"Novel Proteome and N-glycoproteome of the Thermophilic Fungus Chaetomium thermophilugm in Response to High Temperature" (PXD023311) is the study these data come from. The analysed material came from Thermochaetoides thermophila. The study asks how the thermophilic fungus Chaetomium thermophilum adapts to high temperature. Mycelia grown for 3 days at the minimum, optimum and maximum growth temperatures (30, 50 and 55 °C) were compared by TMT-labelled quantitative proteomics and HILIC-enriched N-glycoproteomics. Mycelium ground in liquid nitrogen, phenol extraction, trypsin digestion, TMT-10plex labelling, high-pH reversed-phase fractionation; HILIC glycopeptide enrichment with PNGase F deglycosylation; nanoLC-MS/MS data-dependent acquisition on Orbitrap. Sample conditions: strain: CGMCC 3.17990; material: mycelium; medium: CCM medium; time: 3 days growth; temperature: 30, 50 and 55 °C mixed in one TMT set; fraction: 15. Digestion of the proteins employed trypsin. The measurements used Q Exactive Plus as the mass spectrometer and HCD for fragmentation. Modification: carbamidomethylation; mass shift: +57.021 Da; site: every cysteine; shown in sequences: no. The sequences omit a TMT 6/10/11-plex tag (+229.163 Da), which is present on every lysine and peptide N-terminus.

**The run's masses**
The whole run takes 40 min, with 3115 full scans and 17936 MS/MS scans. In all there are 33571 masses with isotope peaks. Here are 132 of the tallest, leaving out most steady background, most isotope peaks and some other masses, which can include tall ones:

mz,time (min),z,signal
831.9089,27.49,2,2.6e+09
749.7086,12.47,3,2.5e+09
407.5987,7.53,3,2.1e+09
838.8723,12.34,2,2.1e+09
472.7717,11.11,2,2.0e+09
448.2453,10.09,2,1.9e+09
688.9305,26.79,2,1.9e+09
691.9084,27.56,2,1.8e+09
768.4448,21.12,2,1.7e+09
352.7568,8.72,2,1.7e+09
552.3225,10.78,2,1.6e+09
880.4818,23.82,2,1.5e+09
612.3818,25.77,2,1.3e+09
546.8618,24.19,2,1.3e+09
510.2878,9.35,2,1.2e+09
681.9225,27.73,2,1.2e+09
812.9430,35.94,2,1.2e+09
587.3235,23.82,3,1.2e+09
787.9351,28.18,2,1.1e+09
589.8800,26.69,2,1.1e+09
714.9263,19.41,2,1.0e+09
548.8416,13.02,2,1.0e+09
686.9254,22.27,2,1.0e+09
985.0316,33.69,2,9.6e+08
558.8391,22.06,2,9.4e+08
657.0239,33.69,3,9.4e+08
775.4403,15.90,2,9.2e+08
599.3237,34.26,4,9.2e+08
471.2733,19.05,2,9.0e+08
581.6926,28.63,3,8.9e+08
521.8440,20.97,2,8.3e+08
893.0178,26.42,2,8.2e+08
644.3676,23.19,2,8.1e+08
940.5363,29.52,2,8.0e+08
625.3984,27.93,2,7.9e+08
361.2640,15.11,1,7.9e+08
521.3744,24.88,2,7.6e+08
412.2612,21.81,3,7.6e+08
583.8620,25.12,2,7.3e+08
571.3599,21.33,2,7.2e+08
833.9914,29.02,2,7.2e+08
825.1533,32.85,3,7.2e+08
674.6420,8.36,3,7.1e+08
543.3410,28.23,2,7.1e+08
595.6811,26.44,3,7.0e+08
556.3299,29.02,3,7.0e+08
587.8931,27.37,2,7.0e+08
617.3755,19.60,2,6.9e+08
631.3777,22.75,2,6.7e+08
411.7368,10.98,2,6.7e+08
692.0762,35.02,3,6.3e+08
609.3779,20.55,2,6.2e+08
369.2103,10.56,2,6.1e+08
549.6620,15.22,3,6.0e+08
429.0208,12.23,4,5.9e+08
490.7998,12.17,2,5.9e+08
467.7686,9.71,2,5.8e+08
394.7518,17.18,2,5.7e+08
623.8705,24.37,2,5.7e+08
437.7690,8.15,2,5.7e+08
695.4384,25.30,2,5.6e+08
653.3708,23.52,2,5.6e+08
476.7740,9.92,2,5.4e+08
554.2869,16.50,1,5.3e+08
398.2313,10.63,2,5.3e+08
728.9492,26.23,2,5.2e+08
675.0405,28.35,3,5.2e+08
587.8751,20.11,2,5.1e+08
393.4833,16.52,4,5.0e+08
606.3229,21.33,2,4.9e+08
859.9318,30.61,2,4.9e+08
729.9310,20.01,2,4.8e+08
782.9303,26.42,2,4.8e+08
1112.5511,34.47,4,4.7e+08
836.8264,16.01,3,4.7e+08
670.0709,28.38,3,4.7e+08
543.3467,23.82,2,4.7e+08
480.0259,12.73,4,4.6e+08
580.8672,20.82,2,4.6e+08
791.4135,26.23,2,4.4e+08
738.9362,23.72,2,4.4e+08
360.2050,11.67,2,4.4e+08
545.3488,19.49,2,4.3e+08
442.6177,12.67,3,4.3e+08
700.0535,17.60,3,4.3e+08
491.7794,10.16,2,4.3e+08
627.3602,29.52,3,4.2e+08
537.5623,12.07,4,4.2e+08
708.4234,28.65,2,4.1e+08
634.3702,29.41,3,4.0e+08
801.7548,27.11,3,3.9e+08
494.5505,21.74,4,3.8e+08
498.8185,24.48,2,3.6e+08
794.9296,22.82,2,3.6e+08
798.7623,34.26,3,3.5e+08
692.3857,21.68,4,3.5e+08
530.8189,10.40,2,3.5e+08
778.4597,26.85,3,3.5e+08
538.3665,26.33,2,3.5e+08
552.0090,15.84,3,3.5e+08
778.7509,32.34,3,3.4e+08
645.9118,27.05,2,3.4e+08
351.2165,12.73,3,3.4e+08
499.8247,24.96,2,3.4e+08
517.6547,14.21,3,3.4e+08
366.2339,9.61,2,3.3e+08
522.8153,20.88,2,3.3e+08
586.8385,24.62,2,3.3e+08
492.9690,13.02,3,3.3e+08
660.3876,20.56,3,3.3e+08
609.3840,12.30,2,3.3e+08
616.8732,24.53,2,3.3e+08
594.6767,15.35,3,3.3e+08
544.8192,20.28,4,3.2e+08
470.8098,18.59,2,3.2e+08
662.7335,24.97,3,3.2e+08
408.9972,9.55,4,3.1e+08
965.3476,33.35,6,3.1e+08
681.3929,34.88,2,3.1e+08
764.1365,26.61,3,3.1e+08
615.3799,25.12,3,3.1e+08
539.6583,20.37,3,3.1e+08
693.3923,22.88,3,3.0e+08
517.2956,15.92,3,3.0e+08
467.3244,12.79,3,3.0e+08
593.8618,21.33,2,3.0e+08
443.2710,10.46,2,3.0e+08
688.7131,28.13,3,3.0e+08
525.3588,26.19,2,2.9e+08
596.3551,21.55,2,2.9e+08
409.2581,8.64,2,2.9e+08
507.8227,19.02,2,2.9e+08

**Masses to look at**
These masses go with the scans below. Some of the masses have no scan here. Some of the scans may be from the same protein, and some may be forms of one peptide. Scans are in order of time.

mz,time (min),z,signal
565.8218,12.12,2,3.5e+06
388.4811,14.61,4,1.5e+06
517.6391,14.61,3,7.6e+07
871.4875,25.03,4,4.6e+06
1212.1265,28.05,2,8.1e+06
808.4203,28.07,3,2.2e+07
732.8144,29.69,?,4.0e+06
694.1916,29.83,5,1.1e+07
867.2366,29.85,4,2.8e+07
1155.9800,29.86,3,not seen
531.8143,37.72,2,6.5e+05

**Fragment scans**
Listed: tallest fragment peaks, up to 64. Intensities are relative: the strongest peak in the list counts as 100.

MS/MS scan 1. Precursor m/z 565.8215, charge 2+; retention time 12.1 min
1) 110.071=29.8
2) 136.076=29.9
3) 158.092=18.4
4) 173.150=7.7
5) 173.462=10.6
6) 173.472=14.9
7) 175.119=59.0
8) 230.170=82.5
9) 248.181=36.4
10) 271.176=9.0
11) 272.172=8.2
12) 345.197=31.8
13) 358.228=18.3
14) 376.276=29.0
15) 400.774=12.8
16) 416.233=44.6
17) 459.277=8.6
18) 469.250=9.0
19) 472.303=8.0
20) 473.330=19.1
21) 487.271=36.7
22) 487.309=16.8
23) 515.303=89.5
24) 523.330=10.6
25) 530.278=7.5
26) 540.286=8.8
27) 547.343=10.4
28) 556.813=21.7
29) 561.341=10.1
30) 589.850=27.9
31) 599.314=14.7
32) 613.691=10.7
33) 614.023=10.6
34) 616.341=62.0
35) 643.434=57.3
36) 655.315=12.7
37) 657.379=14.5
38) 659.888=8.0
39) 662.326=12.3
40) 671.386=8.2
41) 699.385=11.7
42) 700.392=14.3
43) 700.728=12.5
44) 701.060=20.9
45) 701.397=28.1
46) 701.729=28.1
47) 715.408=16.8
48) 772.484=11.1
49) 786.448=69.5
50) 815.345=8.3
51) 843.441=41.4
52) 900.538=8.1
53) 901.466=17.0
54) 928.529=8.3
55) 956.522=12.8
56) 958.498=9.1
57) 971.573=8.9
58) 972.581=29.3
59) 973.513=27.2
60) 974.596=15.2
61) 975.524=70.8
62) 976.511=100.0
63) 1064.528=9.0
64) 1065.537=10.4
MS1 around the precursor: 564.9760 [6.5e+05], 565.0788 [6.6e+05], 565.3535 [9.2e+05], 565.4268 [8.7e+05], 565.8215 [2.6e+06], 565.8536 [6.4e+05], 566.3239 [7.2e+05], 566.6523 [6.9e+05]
Plausible peptides:
* DAVPSSGLR, 0.90
Ions assigned:
515.303 → b3
230.170 → intact tag
786.448 → y8
616.341 → y6
175.119 → y1
416.233 → b2
843.441 → b7
345.197 → b1
556.813 → parent-H2O^2
158.092 → y1-NH3
487.309 → a3
715.408 → y7
599.314 → y6-NH3
956.522 → b8
699.385 → b5
271.176 → y2-NH3
928.529 → a8

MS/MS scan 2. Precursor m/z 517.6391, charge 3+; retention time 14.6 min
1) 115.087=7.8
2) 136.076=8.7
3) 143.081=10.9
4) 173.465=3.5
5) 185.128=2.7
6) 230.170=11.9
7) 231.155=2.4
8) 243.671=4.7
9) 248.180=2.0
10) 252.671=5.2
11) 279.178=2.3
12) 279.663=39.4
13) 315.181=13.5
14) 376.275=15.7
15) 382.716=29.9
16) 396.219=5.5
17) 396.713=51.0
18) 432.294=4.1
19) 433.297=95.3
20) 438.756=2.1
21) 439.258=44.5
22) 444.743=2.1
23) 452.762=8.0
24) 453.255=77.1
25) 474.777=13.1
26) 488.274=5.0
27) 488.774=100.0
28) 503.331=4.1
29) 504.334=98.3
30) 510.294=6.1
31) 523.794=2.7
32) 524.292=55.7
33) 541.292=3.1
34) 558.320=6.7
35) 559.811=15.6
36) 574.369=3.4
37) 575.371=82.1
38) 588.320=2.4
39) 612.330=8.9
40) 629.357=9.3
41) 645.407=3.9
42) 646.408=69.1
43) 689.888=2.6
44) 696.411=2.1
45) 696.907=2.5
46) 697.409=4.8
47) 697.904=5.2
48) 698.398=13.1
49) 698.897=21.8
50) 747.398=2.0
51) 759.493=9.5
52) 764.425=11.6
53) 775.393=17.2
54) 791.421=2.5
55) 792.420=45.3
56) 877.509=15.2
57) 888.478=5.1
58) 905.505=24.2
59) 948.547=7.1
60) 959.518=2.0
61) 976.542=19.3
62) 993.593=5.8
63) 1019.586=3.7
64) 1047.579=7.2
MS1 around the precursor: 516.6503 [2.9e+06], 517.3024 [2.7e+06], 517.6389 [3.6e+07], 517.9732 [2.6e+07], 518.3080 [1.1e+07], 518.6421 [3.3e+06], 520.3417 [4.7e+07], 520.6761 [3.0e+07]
Plausible peptides:
* RGDAYLAAAGK, 0.99
Ions assigned:
488.774 → b7^2
504.334 → y3
433.297 → y2
575.371 → y4
453.255 → b6^2
646.408 → y5
524.292 → b8^2
396.713 → b5^2
792.420 → b5
279.663 → b3^2
905.505 → b6
976.542 → b7
775.393 → b5-NH3
376.275 → y1
559.811 → b9^2
877.509 → a6
315.181 → b4^2
230.170 → intact tag
764.425 → a5
143.081 → internal-AA
759.493 → y6
629.357 → b4
612.330 → b4-NH3
136.076 → imm. Y
115.087 → internal-AA-CO
1047.579 → b8
948.547 → a7
558.320 → b3
993.593 → y8
252.671 → y3^2
888.478 → b6-NH3
1019.586 → a8
541.292 → b3-NH3
185.128 → internal-LA
588.320 → b10^2
444.743 → b6-NH3^2
959.518 → b7-NH3

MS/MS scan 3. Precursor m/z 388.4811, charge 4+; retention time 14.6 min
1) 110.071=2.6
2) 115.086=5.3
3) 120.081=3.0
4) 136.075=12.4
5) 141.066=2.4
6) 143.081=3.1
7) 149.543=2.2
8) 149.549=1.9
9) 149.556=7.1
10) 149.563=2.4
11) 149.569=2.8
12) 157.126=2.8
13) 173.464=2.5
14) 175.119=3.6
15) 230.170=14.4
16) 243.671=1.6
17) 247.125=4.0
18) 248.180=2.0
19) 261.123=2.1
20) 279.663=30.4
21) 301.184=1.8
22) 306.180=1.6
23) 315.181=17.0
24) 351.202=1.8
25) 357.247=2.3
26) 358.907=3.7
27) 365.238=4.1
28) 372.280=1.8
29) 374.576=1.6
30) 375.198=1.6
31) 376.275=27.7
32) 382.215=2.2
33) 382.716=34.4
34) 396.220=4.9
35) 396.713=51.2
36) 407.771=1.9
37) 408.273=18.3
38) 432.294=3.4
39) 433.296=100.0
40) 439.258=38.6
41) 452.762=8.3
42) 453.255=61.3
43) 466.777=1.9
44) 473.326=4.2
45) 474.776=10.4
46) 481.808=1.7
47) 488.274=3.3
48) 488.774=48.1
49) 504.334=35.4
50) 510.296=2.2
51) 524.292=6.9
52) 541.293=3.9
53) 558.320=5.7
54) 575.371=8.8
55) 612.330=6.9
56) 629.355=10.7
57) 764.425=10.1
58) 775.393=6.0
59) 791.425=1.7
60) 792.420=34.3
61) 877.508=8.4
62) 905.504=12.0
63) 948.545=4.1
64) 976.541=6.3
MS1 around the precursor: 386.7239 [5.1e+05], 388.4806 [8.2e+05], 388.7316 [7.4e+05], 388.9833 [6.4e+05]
Same neutral mass as scan 2, at another charge and at about the same time. Recurring here: scan 2's b6^2, b7, b7^2, b8^2, y1, y2, y3 and y4.
Plausible peptides:
* RGDAYLAAAGK, 0.99
Ions assigned:
433.296 → y2
453.255 → b6^2
396.713 → b5^2
488.774 → b7^2
504.334 → y3
792.420 → b5
279.663 → b3^2
376.275 → y1
315.181 → b4^2
230.170 → intact tag
136.075 → imm. Y
905.504 → b6
629.355 → b4
764.425 → a5
575.371 → y4
877.508 → a6
612.330 → b4-NH3
524.292 → b8^2
976.541 → b7
775.393 → b5-NH3
558.320 → b3
115.086 → internal-AA-CO
948.545 → a7
541.293 → b3-NH3
143.081 → internal-AA
306.180 → b4-H2O^2

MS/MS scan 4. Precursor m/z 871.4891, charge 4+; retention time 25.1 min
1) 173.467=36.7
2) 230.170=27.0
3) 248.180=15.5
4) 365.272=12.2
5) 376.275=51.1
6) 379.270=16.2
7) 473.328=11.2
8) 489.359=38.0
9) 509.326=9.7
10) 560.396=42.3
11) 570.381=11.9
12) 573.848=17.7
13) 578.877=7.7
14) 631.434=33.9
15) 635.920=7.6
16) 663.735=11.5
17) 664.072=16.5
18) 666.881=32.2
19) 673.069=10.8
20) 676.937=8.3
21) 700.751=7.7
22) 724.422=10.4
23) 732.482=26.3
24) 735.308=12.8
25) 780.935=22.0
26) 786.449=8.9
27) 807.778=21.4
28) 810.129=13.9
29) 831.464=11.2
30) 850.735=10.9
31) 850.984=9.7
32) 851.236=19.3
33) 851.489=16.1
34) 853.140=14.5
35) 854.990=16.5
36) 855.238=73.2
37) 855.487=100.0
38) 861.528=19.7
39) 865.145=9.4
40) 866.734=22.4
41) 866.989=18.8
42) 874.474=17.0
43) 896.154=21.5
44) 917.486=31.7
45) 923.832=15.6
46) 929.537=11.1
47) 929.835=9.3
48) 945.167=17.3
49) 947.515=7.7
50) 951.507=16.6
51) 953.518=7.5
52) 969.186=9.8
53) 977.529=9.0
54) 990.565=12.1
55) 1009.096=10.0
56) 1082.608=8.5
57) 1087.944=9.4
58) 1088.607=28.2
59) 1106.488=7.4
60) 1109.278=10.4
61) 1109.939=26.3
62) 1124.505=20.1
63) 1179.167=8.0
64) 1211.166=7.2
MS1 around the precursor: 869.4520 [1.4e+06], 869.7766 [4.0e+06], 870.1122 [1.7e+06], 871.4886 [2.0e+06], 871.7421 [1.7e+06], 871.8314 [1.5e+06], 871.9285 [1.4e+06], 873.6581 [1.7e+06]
Plausible peptides:
* GKIPYEADLDKVM(ox)AGEAEETAAIK with an M+1 precursor, 0.99
Ions assigned:
855.487 → parent-CH4SO^4 iso1
855.238 → parent-CH4SO^4
376.275 → y1
560.396 → y3
489.359 → y2
631.434 → y4
666.881 → b8^2
917.486 → b19^3
230.170 → intact tag
732.482 → y5
866.734 → parent-H2O^4
780.935 → b10^2
807.778 → b16^3
861.528 → y6
866.989 → parent-H2O^4 iso1
573.848 → b6^2
874.474 → b18^3
379.270 → b3^2
990.565 → y7
831.464 → b17^3
673.069 → b12^3
1009.096 → b12^2
509.326 → b5^2
1082.608 → b13^2
1211.166 → b16^2

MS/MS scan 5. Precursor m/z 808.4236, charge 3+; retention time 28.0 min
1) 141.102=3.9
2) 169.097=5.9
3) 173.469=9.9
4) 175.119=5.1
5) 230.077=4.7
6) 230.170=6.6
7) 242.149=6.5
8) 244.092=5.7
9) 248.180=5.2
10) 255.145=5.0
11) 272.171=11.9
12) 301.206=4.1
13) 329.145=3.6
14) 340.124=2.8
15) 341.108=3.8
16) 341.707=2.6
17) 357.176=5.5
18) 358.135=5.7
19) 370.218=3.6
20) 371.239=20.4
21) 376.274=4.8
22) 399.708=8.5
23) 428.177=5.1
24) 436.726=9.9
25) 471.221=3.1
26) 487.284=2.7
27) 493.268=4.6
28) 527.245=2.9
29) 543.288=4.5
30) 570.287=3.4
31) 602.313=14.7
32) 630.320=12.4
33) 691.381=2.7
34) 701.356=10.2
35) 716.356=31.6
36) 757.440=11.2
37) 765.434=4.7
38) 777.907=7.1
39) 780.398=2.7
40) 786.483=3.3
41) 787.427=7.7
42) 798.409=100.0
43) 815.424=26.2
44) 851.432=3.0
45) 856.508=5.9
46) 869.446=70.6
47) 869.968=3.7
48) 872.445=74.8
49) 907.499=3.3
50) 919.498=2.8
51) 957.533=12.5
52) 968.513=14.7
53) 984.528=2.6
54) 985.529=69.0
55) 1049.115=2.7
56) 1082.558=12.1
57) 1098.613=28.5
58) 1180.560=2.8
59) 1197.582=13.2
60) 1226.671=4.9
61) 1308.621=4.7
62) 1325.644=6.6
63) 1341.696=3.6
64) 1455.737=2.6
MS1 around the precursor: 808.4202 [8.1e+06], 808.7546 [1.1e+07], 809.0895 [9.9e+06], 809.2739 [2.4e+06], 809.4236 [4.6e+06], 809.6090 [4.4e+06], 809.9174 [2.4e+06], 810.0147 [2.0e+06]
Plausible peptides:
* AWDNVGLLQDNVAPASGDVPR, 0.99
Ions assigned:
798.409 → y8
872.445 → b6
869.446 → y9
985.529 → b7
716.356 → b4
1098.613 → b8
815.424 → b5
371.239 → y3
968.513 → y10
602.313 → b3
1197.582 → y12
957.533 → a7
630.320 → y6
1082.558 → y11
272.171 → y2
701.356 → y7
399.708 → y8^2
787.427 → a5
1325.644 → y13
230.170 → intact tag
242.149 → internal-LQ
169.097 → internal-AP
358.135 → internal-QDN
244.092 → internal-QD
357.176 → internal-LQD
428.177 → internal-PASGD
175.119 → y1
255.145 → y2-NH3
1226.671 → b9
230.077 → internal-DN
1308.621 → y13-NH3
543.288 → y5
301.206 → b1
141.102 → internal-AP-CO
1341.696 → b10
329.145 → internal-DNV
471.221 → internal-LQDN
851.432 → y9-H2O
527.245 → internal-PASGDV
1180.560 → y12-NH3
487.284 → b2
780.398 → y8-H2O
1455.737 → b11

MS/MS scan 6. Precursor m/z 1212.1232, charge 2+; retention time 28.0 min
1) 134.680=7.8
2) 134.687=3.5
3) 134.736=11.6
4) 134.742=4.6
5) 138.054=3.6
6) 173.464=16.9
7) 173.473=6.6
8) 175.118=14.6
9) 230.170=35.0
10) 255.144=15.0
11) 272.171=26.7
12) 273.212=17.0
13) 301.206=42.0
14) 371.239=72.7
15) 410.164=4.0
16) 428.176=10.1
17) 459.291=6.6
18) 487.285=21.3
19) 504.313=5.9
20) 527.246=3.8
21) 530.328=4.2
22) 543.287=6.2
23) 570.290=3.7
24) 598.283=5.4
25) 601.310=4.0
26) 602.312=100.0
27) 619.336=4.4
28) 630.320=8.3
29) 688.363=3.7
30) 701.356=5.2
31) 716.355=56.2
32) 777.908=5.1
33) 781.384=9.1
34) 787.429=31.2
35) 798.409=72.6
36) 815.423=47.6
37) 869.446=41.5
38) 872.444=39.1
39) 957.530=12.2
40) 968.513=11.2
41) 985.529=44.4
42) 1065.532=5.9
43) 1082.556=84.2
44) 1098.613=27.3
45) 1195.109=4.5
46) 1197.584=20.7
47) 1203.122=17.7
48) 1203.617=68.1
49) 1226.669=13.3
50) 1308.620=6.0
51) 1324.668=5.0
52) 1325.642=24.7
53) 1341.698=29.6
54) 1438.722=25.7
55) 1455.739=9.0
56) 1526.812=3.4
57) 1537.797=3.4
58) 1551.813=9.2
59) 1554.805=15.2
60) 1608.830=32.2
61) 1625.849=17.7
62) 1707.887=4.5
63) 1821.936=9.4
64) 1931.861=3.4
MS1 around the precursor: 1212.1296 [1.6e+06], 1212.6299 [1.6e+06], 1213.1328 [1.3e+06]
The same neutral mass as scan 5, in a different charge state and at about the same time. The peaks in common include that scan's y6, y7, y8, y9, y10, y11, y12 and y13.
Plausible peptides:
* AWDNVGLLQDNVAPASGDVPR, 0.99
Ions assigned:
602.312 → b3
1082.556 → y11
371.239 → y3
798.409 → y8
1203.617 → parent-NH3^2
716.355 → b4
815.423 → b5
985.529 → b7
301.206 → b1
869.446 → y9
872.444 → b6
230.170 → intact tag
1608.830 → y16
787.429 → a5
1341.698 → b10
1098.613 → b8
272.171 → y2
1438.722 → y14
1325.642 → y13
487.285 → b2
1197.584 → y12
1203.122 → parent-H2O^2
1625.849 → b13
273.212 → a1
1554.805 → b12
255.144 → y2-NH3
175.118 → y1
1226.669 → b9
957.530 → a7
968.513 → y10
428.176 → internal-PASGD
1821.936 → y18
1551.813 → y15
781.384 → y8-NH3
1455.739 → b11
630.320 → y6
459.291 → a2
543.287 → y5
1308.620 → y13-NH3
1065.532 → y11-NH3
701.356 → y7
1324.668 → b10-NH3
1707.887 → y17
527.246 → internal-PASGDV
688.363 → a4
1526.812 → a12

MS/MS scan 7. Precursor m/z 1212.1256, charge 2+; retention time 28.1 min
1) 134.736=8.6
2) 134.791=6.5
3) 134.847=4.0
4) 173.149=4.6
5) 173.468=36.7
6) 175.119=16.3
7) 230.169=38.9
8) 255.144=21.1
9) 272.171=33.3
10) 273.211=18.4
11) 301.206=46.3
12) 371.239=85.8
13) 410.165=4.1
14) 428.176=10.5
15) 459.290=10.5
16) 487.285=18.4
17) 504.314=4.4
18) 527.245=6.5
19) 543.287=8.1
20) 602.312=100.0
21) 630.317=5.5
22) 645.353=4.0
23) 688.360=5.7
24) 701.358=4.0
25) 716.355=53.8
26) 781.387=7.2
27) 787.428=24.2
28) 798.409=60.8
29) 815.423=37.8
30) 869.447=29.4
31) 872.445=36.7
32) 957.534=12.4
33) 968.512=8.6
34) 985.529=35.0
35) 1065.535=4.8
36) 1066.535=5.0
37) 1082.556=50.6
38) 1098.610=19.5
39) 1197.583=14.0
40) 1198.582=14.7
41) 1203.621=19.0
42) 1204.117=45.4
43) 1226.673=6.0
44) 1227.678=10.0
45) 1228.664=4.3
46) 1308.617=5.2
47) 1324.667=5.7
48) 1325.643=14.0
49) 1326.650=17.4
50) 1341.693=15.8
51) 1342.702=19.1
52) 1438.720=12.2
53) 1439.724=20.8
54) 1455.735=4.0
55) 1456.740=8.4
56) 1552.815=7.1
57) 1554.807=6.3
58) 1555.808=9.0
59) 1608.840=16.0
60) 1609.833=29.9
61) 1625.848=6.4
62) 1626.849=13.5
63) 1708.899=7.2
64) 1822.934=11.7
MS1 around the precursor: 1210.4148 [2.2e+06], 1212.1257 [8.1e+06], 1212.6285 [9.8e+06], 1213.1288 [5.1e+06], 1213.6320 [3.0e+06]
The same precursor as scan 6 and at about the same time. The peaks in common include scan 6's y8, y9, y10, y11, y12, y13, y14 and y16.
Plausible peptides:
* AWDNVGLLQDNVAPASGDVPR, 0.99
Ions assigned:
602.312 → b3
371.239 → y3
798.409 → y8
716.355 → b4
1082.556 → y11
301.206 → b1
1204.117 → parent-NH3^2 iso1
230.169 → intact tag
815.423 → b5
872.445 → b6
985.529 → b7
272.171 → y2
1609.833 → y16 iso1
869.447 → y9
787.428 → a5
255.144 → y2-NH3
1439.724 → y14 iso1
1098.610 → b8
1342.702 → b10 iso1
1203.621 → parent-NH3^2
273.211 → a1
487.285 → b2
1326.650 → y13 iso1
175.119 → y1
1608.840 → y16
1341.693 → b10
1198.582 → y12 iso1
1197.583 → y12
1325.643 → y13
957.534 → a7
1438.720 → y14
459.290 → a2
428.176 → internal-PASGD
1555.808 → b12 iso1
968.512 → y10
543.287 → y5
781.387 → y8-NH3
527.245 → internal-PASGDV
1625.848 → b13
1554.807 → b12
1226.673 → b9
688.360 → a4
1324.667 → b10-NH3
630.317 → y6
1308.617 → y13-NH3
1066.535 → y11-NH3 iso1
1065.535 → y11-NH3
701.358 → y7
1455.735 → b11

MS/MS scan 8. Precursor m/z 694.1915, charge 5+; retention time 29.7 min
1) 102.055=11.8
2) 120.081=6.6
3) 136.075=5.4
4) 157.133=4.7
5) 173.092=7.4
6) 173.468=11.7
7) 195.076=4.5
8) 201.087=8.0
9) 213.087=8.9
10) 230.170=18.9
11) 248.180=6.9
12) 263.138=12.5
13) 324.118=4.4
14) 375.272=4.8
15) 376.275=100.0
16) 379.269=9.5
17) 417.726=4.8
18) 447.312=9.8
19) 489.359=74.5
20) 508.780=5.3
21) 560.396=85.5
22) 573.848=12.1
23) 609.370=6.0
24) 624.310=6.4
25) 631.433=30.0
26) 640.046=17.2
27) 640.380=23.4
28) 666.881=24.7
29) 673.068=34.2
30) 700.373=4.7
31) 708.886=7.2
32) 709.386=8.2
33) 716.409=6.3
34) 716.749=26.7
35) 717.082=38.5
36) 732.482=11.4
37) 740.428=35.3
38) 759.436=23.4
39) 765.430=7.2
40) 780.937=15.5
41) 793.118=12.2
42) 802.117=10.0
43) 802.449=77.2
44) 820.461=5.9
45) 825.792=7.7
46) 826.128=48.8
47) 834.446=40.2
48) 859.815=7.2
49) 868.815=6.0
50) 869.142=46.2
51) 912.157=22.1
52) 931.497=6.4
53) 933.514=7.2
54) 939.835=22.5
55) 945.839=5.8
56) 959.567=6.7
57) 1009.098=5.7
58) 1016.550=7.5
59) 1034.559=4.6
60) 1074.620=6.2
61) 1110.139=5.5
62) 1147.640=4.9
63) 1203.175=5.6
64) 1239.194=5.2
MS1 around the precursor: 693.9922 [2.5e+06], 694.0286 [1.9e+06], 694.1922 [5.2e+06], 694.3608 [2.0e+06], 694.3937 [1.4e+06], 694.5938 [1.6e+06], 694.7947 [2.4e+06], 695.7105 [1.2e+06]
Plausible peptides:
* GKIPYEADLDKVMAGEAEETAAIK with an M+1 precursor, 0.99
Ions assigned:
376.275 → y1
560.396 → y3
802.449 → b16^3
489.359 → y2
826.128 → b17^3
869.142 → b18^3
717.082 → b13^3 iso1
740.428 → b14^3
673.068 → b12^3
631.433 → y4
716.749 → b13^3
666.881 → b8^2
759.436 → b15^3
640.380 → b11^3 iso1
912.157 → b19^3
230.170 → intact tag
640.046 → b11^3
780.937 → b10^2
573.848 → b6^2
102.055 → imm. E
732.482 → y5
379.269 → b3^2
201.087 → internal-EA
173.092 → internal-TA
959.567 → b11^2
1074.620 → b13^2
609.370 → b7^2
945.839 → b20^3
1009.098 → b12^2
1203.175 → b16^2
1110.139 → b14^2
136.075 → imm. Y

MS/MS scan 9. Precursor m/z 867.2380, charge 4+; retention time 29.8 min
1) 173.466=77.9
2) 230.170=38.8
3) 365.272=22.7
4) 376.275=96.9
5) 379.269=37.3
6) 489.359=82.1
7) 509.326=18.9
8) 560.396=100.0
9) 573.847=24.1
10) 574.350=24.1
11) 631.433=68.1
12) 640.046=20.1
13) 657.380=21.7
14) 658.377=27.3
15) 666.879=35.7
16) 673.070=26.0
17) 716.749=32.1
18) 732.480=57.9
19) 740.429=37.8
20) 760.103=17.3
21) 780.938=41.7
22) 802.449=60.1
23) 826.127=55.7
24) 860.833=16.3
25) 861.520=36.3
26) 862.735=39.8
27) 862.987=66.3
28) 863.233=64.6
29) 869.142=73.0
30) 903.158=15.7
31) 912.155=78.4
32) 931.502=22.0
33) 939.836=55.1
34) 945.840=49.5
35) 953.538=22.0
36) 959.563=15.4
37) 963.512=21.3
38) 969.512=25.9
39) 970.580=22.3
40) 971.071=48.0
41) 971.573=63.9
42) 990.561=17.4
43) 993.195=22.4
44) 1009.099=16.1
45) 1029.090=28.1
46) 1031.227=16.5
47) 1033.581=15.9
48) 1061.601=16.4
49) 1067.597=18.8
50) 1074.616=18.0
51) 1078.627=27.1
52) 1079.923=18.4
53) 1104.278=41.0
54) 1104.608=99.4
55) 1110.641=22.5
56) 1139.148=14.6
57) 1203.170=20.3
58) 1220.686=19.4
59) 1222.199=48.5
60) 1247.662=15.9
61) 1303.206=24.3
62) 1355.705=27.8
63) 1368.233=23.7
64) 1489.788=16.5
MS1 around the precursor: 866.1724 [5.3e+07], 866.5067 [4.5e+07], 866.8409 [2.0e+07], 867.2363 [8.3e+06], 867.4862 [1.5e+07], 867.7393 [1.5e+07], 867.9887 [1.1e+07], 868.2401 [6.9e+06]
Plausible peptides:
* GKIPYEADLDKVMAGEAEETAAIK, 0.99
Ions assigned:
560.396 → y3
376.275 → y1
489.359 → y2
912.155 → b19^3
869.142 → b18^3
631.433 → y4
862.987 → parent-NH3^4
863.233 → parent-NH3^4 iso1
802.449 → b16^3
732.480 → y5
826.127 → b17^3
945.840 → b20^3
780.938 → b10^2
862.735 → parent-H2O^4
230.170 → intact tag
740.429 → b14^3
379.269 → b3^2
861.520 → y6
666.879 → b8^2
716.749 → b13^3
673.070 → b12^3
969.512 → b21^3
1303.206 → b18^2
573.847 → b6^2
574.350 → b6^2 iso1
993.195 → b22^3
953.538 → y14^2
1203.170 → b16^2
640.046 → b11^3
509.326 → b5^2
1067.597 → y16^2
1074.616 → b13^2
990.561 → y7
1061.601 → y8
1009.099 → b12^2
1247.662 → y10
959.563 → b11^2

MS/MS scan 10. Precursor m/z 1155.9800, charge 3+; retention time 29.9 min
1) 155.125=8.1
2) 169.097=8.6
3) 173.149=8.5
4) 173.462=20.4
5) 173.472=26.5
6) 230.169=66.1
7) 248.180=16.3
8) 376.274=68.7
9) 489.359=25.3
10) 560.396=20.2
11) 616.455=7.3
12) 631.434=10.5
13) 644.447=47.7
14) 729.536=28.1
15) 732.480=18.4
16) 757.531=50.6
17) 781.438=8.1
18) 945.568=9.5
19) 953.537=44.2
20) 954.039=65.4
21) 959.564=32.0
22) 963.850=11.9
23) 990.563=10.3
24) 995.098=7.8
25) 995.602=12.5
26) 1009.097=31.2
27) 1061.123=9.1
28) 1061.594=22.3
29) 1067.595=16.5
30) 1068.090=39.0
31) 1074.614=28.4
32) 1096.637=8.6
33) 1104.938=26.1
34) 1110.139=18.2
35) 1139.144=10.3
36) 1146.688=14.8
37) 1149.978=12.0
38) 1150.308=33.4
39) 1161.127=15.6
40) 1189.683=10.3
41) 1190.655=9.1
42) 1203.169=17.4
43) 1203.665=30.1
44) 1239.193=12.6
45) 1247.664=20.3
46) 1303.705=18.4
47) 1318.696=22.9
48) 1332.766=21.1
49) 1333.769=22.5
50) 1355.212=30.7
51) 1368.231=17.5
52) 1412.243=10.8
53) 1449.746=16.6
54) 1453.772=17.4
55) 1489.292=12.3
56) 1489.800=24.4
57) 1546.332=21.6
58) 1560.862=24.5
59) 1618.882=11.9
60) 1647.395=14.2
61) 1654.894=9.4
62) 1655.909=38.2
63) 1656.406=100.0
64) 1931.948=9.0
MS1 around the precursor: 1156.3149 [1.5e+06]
Same neutral mass as scan 9, at another charge and at about the same time. Recurring here: scan 9's y3, y4, y5, y7, y8, y10, y14^2 and y16^2.
Plausible peptides:
* GKIPYEADLDKVMAGEAEETAAIK, 0.99
Ions assigned:
376.274 → y1
230.169 → intact tag
954.039 → y14^2 iso1
757.531 → b3
644.447 → b2
953.537 → y14^2
1068.090 → y16^2 iso1
1150.308 → parent-NH3^3
959.564 → b11^2
1009.097 → b12^2
1355.212 → y21^2
1203.665 → b16^2 iso1
1074.614 → b13^2
729.536 → a3
489.359 → y2
1560.862 → b10
1489.800 → b22^2 iso1
1318.696 → y11
1061.594 → y8
1247.664 → y10
560.396 → y3
732.480 → y5
1110.139 → b14^2
1453.772 → b21^2
1203.169 → b16^2
1449.746 → y12
1067.595 → y16^2
1146.688 → b6
1489.292 → b22^2
1149.978 → parent-H2O^3
631.434 → y4
990.563 → y7
616.455 → a2

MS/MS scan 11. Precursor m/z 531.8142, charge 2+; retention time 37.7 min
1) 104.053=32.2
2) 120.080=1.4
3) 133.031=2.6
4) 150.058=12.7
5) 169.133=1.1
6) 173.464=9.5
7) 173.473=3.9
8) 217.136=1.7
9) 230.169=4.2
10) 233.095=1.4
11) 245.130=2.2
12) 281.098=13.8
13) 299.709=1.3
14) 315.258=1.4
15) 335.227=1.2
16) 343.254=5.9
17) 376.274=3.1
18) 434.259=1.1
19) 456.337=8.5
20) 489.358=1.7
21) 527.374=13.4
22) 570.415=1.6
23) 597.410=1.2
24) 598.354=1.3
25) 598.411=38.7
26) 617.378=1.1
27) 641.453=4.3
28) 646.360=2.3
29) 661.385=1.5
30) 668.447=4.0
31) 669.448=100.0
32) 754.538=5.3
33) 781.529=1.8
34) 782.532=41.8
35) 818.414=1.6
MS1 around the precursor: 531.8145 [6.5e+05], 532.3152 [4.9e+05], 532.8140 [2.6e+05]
Plausible peptides:
* LLAAALMM, 0.99
Ions assigned:
669.448 → b5
782.532 → b6
598.411 → b4
104.053 → imm. M
281.098 → y2
527.374 → b3
150.058 → y1
456.337 → b2
343.254 → b1
754.538 → a6
641.453 → a5
230.169 → intact tag
245.130 → internal-LM
217.136 → internal-LM-CO
570.415 → a4
315.258 → a1

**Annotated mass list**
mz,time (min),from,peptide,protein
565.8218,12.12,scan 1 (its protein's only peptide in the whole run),DAVPSSGLR,Pseudouridine synthase-like protein (G0SFG3) (rests on one peptide)
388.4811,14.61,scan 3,RGDAYLAAAGK,2-nitropropane dioxygenase-like protein (G0S8M6)
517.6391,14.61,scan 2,RGDAYLAAAGK,2-nitropropane dioxygenase-like protein (G0S8M6)
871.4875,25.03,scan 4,GKIPYEADLDKVM(ox)AGEAEETAAIK with an M+1 precursor,2-nitropropane dioxygenase-like protein (G0S8M6)
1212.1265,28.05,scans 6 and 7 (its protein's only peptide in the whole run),AWDNVGLLQDNVAPASGDVPR,Putative NGG1 interacting factor (G0S2E4) (rests on one peptide)
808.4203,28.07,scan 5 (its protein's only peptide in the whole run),AWDNVGLLQDNVAPASGDVPR,Putative NGG1 interacting factor (G0S2E4) (rests on one peptide)
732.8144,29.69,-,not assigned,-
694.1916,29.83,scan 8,GKIPYEADLDKVMAGEAEETAAIK with an M+1 precursor,2-nitropropane dioxygenase-like protein (G0S8M6)
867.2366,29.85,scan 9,GKIPYEADLDKVMAGEAEETAAIK,2-nitropropane dioxygenase-like protein (G0S8M6)
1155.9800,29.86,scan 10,GKIPYEADLDKVMAGEAEETAAIK,2-nitropropane dioxygenase-like protein (G0S8M6)
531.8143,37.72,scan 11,LLAAALMM,2-nitropropane dioxygenase-like protein (G0S8M6)

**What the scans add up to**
- Scans 2, 3, 4, 8, 9, 10 and 11: 3 peptides of 2-nitropropane dioxygenase-like protein (CTHT_0038630, G0S8M6, Chaetomium thermophilum). These scans cover residues 210-217, 289-312 and 369-379 of its 382 residues.